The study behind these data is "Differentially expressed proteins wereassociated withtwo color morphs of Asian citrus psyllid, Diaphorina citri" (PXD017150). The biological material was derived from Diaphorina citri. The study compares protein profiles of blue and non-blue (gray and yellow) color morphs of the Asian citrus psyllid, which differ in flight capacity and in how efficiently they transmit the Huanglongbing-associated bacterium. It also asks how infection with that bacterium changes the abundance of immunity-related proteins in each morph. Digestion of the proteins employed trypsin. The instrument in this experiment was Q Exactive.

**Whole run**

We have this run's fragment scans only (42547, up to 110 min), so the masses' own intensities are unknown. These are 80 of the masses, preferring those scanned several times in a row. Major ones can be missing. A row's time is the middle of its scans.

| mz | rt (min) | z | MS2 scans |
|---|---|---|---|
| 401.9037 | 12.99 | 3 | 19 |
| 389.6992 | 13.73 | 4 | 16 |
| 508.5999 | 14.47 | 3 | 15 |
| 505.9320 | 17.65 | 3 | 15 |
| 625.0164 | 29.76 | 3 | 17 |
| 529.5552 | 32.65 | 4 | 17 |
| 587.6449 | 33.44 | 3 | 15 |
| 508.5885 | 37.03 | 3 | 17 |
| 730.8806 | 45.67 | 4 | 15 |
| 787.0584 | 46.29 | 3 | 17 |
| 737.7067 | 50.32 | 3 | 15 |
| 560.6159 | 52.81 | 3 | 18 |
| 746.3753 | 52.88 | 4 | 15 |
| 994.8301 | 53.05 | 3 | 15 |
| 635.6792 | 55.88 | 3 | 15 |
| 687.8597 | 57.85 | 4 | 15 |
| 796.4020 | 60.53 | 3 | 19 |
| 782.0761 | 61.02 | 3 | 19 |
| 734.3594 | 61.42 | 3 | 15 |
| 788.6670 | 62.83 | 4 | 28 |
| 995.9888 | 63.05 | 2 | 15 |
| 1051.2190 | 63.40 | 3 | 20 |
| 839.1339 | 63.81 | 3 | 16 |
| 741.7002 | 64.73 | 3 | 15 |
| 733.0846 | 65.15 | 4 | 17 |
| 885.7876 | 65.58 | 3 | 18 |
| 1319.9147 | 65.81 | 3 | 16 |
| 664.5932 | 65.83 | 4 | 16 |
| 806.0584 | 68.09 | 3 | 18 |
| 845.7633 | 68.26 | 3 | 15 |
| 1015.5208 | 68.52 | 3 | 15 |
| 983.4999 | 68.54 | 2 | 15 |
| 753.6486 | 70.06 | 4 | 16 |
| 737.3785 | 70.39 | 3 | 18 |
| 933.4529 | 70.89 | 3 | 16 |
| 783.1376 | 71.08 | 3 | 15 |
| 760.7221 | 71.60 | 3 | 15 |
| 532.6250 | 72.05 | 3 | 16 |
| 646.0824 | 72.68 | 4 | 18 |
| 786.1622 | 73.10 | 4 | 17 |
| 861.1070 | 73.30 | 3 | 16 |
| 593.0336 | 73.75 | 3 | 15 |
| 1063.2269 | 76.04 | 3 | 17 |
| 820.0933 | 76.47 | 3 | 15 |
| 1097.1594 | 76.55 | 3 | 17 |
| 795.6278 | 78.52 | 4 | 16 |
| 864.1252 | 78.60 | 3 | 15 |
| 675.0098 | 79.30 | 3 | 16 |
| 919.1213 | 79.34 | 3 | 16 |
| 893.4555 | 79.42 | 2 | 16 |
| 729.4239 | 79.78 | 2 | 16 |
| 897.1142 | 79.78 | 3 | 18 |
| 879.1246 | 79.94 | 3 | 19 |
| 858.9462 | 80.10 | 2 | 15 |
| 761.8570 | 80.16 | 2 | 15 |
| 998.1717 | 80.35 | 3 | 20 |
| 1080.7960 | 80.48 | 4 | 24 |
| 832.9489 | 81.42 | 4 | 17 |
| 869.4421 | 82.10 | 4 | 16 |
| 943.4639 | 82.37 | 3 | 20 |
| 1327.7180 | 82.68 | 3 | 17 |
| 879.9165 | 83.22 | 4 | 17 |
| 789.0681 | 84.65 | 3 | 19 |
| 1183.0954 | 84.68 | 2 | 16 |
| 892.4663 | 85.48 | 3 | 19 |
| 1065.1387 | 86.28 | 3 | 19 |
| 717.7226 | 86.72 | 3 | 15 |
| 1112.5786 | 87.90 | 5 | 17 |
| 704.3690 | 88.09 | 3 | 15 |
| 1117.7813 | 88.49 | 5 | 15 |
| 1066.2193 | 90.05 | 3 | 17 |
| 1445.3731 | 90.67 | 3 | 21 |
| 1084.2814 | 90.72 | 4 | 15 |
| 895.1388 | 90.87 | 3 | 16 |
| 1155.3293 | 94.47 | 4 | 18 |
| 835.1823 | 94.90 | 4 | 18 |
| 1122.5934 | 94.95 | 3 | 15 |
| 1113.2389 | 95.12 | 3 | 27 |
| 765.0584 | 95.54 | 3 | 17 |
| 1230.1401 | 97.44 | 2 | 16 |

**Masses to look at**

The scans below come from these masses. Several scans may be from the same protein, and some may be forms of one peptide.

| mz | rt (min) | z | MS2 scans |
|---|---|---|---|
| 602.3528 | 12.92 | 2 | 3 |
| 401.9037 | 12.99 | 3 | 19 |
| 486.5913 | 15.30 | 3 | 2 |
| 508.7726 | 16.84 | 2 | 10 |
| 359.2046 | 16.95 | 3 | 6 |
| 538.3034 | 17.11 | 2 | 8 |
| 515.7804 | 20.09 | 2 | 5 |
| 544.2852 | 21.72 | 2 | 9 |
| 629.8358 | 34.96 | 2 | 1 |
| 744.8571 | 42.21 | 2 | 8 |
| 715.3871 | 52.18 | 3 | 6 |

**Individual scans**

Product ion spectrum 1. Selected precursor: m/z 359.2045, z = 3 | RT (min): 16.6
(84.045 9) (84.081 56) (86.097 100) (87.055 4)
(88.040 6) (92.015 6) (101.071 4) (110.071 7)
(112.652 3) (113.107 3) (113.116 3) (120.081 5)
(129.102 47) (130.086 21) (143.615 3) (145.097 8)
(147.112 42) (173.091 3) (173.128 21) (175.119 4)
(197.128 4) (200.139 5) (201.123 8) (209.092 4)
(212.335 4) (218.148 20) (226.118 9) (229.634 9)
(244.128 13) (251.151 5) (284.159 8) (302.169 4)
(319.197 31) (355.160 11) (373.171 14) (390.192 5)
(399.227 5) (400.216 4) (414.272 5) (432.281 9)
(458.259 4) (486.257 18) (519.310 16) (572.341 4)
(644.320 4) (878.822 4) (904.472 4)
Annotated peaks:
- 86.097: immonium L/I
- 84.081: immonium K-NH3
- 129.102: y1-H2O
- 147.112: y1
- 319.197: y3
- 130.086: y1-NH3
- 218.148: y2
- 486.257: b4
- 519.310: y5
- 373.171: b3
- 244.128: b2
- 355.160: b3-H2O
- 226.118: b2-H2O
- 84.045: immonium E-H2O
- 432.281: y4
- 201.123: y2-NH3
- 145.097: int TA-CO
- 88.040: a1
- 251.151: y5-H2O²⁺
- 200.139: y2-H2O
- 414.272: y4-H2O
- 458.259: a4
- 572.341: y6-H2O
- 302.169: y3-NH3
- 644.320: b6
- 173.091: int TA
Matches:
  DKEIASLTAK [firm]

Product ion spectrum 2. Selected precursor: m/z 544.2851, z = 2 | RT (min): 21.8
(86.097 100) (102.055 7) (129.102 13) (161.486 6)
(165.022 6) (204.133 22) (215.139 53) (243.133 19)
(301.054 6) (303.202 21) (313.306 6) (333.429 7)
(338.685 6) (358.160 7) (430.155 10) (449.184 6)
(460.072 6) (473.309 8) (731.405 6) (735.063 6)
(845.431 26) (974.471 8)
Annotated peaks:
- 86.097: immonium L/I
- 215.139: a2
- 845.431: y8
- 204.133: y2
- 303.202: y3
- 243.133: b2
- 129.102: y1-H2O
- 430.155: int DEQG
- 974.471: y9
- 473.309: y5
- 358.160: b3
- 102.055: immonium E
Matches:
  LEDEQGLVGK [firm]

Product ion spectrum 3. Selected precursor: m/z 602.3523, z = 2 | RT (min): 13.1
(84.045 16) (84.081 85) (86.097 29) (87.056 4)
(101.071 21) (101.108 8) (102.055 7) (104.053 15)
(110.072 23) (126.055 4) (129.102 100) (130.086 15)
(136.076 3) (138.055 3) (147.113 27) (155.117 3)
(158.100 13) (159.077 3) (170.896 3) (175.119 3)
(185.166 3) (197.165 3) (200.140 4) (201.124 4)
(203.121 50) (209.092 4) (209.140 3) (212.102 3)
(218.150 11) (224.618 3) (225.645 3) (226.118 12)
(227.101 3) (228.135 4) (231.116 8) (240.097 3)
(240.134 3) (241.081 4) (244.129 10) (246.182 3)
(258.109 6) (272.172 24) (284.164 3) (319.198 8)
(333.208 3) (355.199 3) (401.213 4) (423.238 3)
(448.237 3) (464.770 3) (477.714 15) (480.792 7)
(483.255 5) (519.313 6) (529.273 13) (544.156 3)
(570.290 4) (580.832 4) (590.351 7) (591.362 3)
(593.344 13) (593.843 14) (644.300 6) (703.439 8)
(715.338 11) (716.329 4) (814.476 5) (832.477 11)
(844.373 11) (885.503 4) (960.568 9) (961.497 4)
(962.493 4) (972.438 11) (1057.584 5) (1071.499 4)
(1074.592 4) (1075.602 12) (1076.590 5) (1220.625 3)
Against scan 1, the neutral mass is about 128.10 Da heavier. Shared peaks include scan 1's y1, y2, y3 and y5.
Annotated peaks:
- 129.102: y1-H2O
- 84.081: immonium K-NH3
- 86.097: immonium L/I
- 147.113: y1
- 84.045: immonium E-H2O
- 130.086: y1-NH3
- 593.843: parent-NH3²⁺
- 593.344: parent-H2O²⁺
- 1075.602: y10
- 226.118: b2-H2O
- 218.150: y2
- 832.477: y8
- 244.129: b2
- 960.568: y9
- 319.198: y3
- 101.108: a1
- 703.439: y7
- 102.055: immonium E
- 590.351: y6
- 480.792: y9²⁺
- 519.313: y5
- 483.255: b4-H2O
- 1057.584: b10
- 200.140: y2-H2O
- 885.503: b8
- 201.124: y2-NH3
- 227.101: b2-NH3
- 355.199: b3-NH3
Matches:
  KDKEIASLTAK [firm]

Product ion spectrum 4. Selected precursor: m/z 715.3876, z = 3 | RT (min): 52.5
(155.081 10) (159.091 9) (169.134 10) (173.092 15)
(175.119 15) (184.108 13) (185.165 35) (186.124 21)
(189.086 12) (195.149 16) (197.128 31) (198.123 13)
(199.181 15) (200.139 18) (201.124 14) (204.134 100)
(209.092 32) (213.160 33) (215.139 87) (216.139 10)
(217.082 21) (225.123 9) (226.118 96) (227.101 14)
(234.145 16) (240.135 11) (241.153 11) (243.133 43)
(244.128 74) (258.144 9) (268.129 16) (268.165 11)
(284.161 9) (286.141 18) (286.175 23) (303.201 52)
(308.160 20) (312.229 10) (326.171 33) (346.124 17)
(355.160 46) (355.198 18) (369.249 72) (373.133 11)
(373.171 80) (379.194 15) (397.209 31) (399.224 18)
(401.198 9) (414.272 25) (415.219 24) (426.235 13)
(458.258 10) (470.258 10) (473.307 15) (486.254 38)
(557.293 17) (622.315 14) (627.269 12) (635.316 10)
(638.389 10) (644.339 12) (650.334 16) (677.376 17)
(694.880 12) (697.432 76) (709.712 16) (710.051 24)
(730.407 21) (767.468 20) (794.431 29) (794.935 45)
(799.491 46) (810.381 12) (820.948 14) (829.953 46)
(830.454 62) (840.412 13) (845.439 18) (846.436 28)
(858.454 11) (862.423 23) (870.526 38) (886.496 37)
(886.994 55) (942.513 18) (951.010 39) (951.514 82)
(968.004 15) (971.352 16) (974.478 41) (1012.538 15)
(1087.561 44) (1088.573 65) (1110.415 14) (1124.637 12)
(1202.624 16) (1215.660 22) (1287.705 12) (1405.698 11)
Relative to scan 2, the neutral mass is about 1056.59 Da heavier. Recurring here: scan 2's y2, y3, y5, y8 and y9.
Annotated peaks:
- 204.134: y2
- 226.118: b2-H2O
- 951.514: y18²⁺ iso1
- 373.171: b3
- 244.128: b2
- 830.454: y16²⁺ iso1
- 886.994: y17²⁺ iso1
- 303.201: y3
- 355.160: b3-H2O
- 829.953: y16²⁺
- 794.935: y15²⁺ iso1
- 1087.561: y10
- 974.478: y9
- 951.010: y18²⁺
- 486.254: b4
- 886.496: y17²⁺
- 794.431: y15²⁺
- 414.272: int LTAK
- 710.051: parent-NH3³⁺ iso1
- 286.175: y3-NH3
- 1215.660: y11
- 186.124: y2-H2O
- 730.407: y7
- 845.439: y8
- 557.293: b5
- 709.712: parent-NH3³⁺
- 473.307: y5
- 227.101: b2-NH3
- 820.948: y16-H2O²⁺
- 858.454: b8
- 373.133: int DEQ
- 458.258: a4
Matches:
  DKEIASLTAKLEDEQGLVGK [firm]

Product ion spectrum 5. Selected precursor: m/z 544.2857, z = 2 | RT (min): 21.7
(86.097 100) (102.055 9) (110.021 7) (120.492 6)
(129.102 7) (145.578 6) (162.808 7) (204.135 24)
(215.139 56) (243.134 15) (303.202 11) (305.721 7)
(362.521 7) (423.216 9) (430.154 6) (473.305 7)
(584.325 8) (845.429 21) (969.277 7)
The same precursor as scan 2 and at about the same time. The peaks in common include that scan's b2, y2, y3, y5 and y8.
Annotated peaks:
- 86.097: immonium L/I
- 215.139: a2
- 204.135: y2
- 845.429: y8
- 243.134: b2
- 303.202: y3
- 102.055: immonium E
- 423.216: y8²⁺
- 129.102: y1-H2O
- 473.305: y5
- 430.154: int DEQG
Matches:
  LEDEQGLVGK [good]

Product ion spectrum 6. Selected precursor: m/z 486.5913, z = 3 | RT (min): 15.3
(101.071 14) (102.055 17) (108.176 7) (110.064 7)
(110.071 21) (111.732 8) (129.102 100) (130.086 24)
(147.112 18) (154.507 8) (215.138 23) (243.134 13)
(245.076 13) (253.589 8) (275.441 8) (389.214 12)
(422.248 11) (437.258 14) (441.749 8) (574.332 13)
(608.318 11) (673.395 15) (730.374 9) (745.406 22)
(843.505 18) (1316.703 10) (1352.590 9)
Compared with scan 5, the neutral mass is about 370.20 Da heavier. The peaks in common include scan 5's b2. Shifted by that mass, divided by the ion's charge: scan 5's y2 to 574.332 (y5 here), y3 to 673.395 (y6 here), y5 to 843.505 (y8 here), y8²⁺ to 608.318 (y11²⁺ here).
Annotated peaks:
- 129.102: y1-H2O
- 130.086: y1-NH3
- 215.138: a2
- 147.112: y1
- 843.505: y8
- 102.055: immonium E
- 673.395: y6
- 101.071: immonium Q
- 243.134: b2
- 574.332: y5
- 389.214: y3
- 608.318: y11²⁺
Matches:
  LEDEQGLVGKNQK [firm]

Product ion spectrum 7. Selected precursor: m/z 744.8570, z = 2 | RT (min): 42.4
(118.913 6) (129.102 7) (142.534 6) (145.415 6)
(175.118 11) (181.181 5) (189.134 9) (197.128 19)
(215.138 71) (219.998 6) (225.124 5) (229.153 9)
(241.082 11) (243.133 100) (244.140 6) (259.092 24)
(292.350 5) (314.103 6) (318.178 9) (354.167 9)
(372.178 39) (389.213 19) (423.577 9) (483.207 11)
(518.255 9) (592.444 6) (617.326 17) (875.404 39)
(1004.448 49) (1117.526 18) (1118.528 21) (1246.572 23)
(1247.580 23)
Annotated peaks:
- 243.133: b2
- 215.138: a2
- 1004.448: y8
- 875.404: y7
- 372.178: b3
- 259.092: int EE
- 1247.580: y10 iso1
- 1246.572: y10
- 1118.528: y9 iso1
- 389.213: y3
- 1117.526: y9
- 617.326: y5
- 241.082: int EE-H2O
- 175.118: y1
- 354.167: b3-H2O
- 518.255: y4
- 318.178: y2
- 225.124: b2-H2O
Matches:
  IEELEEEVEAE[Methyl]R [good]

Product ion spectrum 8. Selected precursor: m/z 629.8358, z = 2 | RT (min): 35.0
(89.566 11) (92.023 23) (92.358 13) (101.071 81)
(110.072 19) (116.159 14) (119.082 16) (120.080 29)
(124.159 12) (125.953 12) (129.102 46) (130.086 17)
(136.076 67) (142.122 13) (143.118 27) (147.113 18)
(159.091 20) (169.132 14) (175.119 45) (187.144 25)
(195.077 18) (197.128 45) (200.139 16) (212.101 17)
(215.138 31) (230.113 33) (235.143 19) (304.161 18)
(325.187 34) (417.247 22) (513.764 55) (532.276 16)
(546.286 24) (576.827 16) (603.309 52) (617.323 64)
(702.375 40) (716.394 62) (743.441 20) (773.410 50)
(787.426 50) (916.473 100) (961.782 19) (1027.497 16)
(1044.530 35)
Annotated peaks: -
Matches: unknown

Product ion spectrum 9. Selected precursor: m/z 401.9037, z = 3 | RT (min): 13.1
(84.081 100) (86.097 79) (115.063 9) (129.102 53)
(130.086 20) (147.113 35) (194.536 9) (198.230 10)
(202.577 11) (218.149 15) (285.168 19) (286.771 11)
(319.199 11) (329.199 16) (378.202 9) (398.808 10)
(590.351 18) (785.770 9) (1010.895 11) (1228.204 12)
Same neutral mass as scan 3, in a different charge state and at about the same time. Recurring here: scan 3's y1, y2, y3 and y6.
Annotated peaks:
- 84.081: immonium K-NH3
- 86.097: immonium L/I
- 129.102: y1-H2O
- 147.113: y1
- 130.086: y1-NH3
- 590.351: y6
- 218.149: y2
- 319.199: y3
- 378.202: b7-NH3²⁺
Matches:
  KDKEIASLTAK [good]

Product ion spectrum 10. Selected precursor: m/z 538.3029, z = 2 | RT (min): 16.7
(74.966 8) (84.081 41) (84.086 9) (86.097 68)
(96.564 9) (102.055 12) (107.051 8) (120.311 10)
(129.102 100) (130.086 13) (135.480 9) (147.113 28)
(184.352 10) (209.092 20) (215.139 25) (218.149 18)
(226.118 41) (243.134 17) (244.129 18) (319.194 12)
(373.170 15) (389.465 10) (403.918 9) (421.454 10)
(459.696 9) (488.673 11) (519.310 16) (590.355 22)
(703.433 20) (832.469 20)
Same neutral mass as scan 1, at another charge and at about the same time. Recurring here: that scan's b2, b3, y1, y2, y3 and y5.
Annotated peaks:
- 129.102: y1-H2O
- 86.097: immonium L/I
- 84.081: immonium K-NH3
- 226.118: b2-H2O
- 147.113: y1
- 215.139: int LT
- 590.355: y6
- 832.469: y8
- 703.433: y7
- 218.149: y2
- 244.129: b2
- 243.134: int EI
- 519.310: y5
- 373.170: b3
- 130.086: y1-NH3
- 319.194: y3
- 102.055: immonium E
Matches:
  DKEIASLTAK [firm]

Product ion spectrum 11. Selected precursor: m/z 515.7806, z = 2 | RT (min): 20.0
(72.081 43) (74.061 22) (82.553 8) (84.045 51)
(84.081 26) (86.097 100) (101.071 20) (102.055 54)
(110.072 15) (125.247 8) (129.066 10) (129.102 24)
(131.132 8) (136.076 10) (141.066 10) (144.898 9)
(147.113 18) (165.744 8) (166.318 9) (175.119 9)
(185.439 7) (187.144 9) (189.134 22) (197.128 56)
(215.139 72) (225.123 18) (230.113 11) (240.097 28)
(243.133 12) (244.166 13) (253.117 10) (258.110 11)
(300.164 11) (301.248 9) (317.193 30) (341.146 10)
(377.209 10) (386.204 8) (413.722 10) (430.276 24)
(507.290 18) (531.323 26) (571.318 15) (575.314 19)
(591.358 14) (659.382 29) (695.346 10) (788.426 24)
Annotated peaks:
- 86.097: immonium L/I
- 215.139: a2
- 102.055: a1
- 84.045: immonium E-H2O
- 317.193: y2
- 659.382: y5
- 240.097: int EQ-H2O
- 531.323: y4
- 430.276: y3
- 788.426: y6
- 74.061: immonium T
- 189.134: y1
- 101.071: immonium Q
- 225.123: b2-H2O
- 243.133: b2
- 300.164: y2-NH3
- 230.113: int QT
- 258.110: int EQ
- 386.204: y6-NH3²⁺
Matches:
  ELEQTIQR[Methyl] [good]

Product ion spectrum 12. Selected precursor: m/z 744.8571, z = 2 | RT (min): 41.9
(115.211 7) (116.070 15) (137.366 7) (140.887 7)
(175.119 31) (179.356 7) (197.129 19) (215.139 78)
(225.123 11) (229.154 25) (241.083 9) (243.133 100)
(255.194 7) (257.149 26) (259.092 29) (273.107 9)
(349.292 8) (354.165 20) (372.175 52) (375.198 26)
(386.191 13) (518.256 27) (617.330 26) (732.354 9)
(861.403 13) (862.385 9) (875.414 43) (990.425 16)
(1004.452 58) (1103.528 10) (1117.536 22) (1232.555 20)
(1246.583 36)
The same precursor as scan 7. A modification may sit on another residue here, which would move the fragments between the two sites. The peaks in common include scan 7's b3, y1, y4, y5, y7, y8, y9 and y10.
Annotated peaks:
- 243.133: b2
- 215.139: a2
- 1004.452: y8
- 372.175: b3
- 875.414: y7
- 1246.583: y10
- 175.119: y1
- 259.092: int EE
- 518.256: y4
- 617.330: y5
- 375.198: y3
- 1117.536: y9
- 354.165: b3-H2O
- 225.123: b2-H2O
- 241.083: int EE-H2O
Matches:
  IEELEEEVE[Methyl]AER [good]

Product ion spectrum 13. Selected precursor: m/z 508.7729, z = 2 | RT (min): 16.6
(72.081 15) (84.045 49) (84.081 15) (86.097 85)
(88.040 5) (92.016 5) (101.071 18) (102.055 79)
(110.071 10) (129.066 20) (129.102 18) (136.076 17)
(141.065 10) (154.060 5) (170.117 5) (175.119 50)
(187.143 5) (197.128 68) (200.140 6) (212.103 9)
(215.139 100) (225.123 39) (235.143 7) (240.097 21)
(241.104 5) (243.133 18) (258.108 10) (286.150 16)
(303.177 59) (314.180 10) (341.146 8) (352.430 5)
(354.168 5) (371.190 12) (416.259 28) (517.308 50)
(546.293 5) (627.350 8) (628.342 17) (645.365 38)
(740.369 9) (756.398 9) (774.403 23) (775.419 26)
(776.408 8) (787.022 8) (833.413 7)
Relative to scan 11, the neutral mass is about 14.02 Da lighter. The peaks in common include that scan's b2. Moved by the same mass: scan 11's y1 to 175.119, y2 to 303.177, y3 to 416.259, y4 to 517.308, y5 to 645.365.
Annotated peaks:
- 215.139: a2
- 86.097: immonium L/I
- 102.055: a1
- 303.177: y2
- 175.119: y1
- 517.308: y4
- 84.045: immonium E-H2O
- 225.123: b2-H2O
- 645.365: y5
- 416.259: y3
- 774.403: y6
- 240.097: int EQ-H2O
- 101.071: immonium Q
- 243.133: b2
- 628.342: y5-NH3
- 286.150: y2-NH3
- 371.190: int LEQ
- 258.108: int EQ
- 314.180: y5-H2O²⁺
- 756.398: y6-H2O
- 627.350: y5-H2O
- 354.168: b3-H2O
Matches:
  ELEQTIQR [firm]

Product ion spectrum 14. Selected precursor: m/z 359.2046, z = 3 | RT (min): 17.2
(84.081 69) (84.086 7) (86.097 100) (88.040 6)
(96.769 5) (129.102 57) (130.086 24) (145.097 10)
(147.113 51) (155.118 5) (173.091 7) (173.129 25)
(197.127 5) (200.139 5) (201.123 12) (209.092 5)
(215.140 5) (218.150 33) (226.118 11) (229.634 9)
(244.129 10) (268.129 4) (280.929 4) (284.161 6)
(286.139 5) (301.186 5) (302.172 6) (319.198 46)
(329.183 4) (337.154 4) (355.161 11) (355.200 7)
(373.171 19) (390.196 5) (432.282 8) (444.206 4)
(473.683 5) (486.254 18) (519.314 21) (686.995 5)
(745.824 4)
The same precursor as scan 1. Shared peaks include that scan's b2, b3, b4, y1, y2, y3, y4 and y5.
Annotated peaks:
- 86.097: immonium L/I
- 84.081: immonium K-NH3
- 129.102: y1-H2O
- 147.113: y1
- 319.198: y3
- 218.150: y2
- 130.086: y1-NH3
- 519.314: y5
- 373.171: b3
- 486.254: b4
- 201.123: y2-NH3
- 226.118: b2-H2O
- 355.161: b3-H2O
- 244.129: b2
- 145.097: int TA-CO
- 432.282: y4
- 173.091: int TA
- 88.040: a1
- 302.172: y3-NH3
- 200.139: y2-H2O
- 215.140: int LT
- 197.127: int LT-H2O
- 301.186: y3-H2O
Matches:
  DKEIASLTAK [firm]

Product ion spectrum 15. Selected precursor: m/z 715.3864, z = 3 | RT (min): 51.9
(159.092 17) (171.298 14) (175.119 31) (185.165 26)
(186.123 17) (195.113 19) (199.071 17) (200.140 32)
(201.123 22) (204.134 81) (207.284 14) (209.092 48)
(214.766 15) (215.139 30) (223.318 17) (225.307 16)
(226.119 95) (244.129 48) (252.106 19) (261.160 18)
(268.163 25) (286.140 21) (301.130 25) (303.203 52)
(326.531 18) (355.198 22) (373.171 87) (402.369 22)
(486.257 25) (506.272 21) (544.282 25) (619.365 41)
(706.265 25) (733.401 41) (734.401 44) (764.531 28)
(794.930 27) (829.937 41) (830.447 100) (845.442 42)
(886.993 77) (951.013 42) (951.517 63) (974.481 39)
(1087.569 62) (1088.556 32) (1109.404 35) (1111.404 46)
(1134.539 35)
The same precursor as scan 4. Shared peaks include scan 4's b3, b4, y2, y3, y8, y9, y10 and y18²⁺.
Annotated peaks:
- 226.119: b2-H2O
- 373.171: b3
- 204.134: y2
- 951.517: y18²⁺ iso1
- 1087.569: y10
- 303.203: y3
- 244.129: b2
- 951.013: y18²⁺
- 845.442: y8
- 974.481: y9
- 486.257: b4
- 544.282: y10²⁺
- 186.123: y2-H2O
Matches:
  DKEIASLTAKLEDEQGLVGK [good]

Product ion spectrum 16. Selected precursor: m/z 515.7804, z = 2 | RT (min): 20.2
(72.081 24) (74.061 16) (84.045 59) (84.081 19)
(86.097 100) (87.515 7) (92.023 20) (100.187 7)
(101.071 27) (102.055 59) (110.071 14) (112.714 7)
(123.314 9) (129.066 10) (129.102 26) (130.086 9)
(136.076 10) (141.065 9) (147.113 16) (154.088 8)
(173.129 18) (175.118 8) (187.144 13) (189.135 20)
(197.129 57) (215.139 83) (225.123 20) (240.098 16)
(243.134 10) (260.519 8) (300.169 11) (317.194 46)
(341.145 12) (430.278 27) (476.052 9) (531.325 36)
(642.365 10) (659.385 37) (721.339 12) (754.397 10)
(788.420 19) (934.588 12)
The same precursor as scan 11 and at about the same time. The peaks in common include that scan's b2, y1, y2, y3, y4, y5 and y6.
Annotated peaks:
- 86.097: immonium L/I
- 215.139: a2
- 84.045: immonium E-H2O
- 102.055: a1
- 317.194: y2
- 659.385: y5
- 531.325: y4
- 430.278: y3
- 101.071: immonium Q
- 189.135: y1
- 225.123: b2-H2O
- 788.420: y6
- 74.061: immonium T
- 300.169: y2-NH3
- 642.365: y5-NH3
- 243.134: b2
Matches:
  ELEQTIQR[Methyl] [good]

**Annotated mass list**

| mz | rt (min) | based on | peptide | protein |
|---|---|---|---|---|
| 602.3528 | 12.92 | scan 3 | KDKEIASLTAK | Myosin heavy chain, muscle-like (A0A3Q0JGS7) |
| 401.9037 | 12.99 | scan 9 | KDKEIASLTAK | Myosin heavy chain, muscle-like (A0A3Q0JGS7) |
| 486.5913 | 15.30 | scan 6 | LEDEQGLVGKNQK | Myosin heavy chain, muscle-like (A0A3Q0JGS7) |
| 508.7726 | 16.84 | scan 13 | ELEQTIQR | Myosin heavy chain, muscle-like (A0A3Q0JGS7) |
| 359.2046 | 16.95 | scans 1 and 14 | DKEIASLTAK | Myosin heavy chain, muscle-like (A0A3Q0JGS7) |
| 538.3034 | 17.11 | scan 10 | DKEIASLTAK | Myosin heavy chain, muscle-like (A0A3Q0JGS7) |
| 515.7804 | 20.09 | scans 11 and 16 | ELEQTIQR[Methyl] | Myosin heavy chain, muscle-like (A0A3Q0JGS7) |
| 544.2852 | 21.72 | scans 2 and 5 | LEDEQGLVGK | Myosin heavy chain, muscle-like (A0A3Q0JGS7) |
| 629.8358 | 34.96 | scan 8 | unassigned | - |
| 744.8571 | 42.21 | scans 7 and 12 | IEELEEEVEAE[Methyl]R | Myosin heavy chain, muscle-like (A0A3Q0JGS7) |
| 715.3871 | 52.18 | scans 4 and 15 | DKEIASLTAKLEDEQGLVGK | Myosin heavy chain, muscle-like (A0A3Q0JGS7) |

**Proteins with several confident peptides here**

- Scans 1, 2, 3, 4, 5, 6, 7, 9, 10, 11, 12, 13, 14, 15 and 16: 7 peptides of Myosin heavy chain, muscle-like (LOC103520899, A0A3Q0JGS7). These scans cover residues 35-66 and 75-86 of its 350 residues.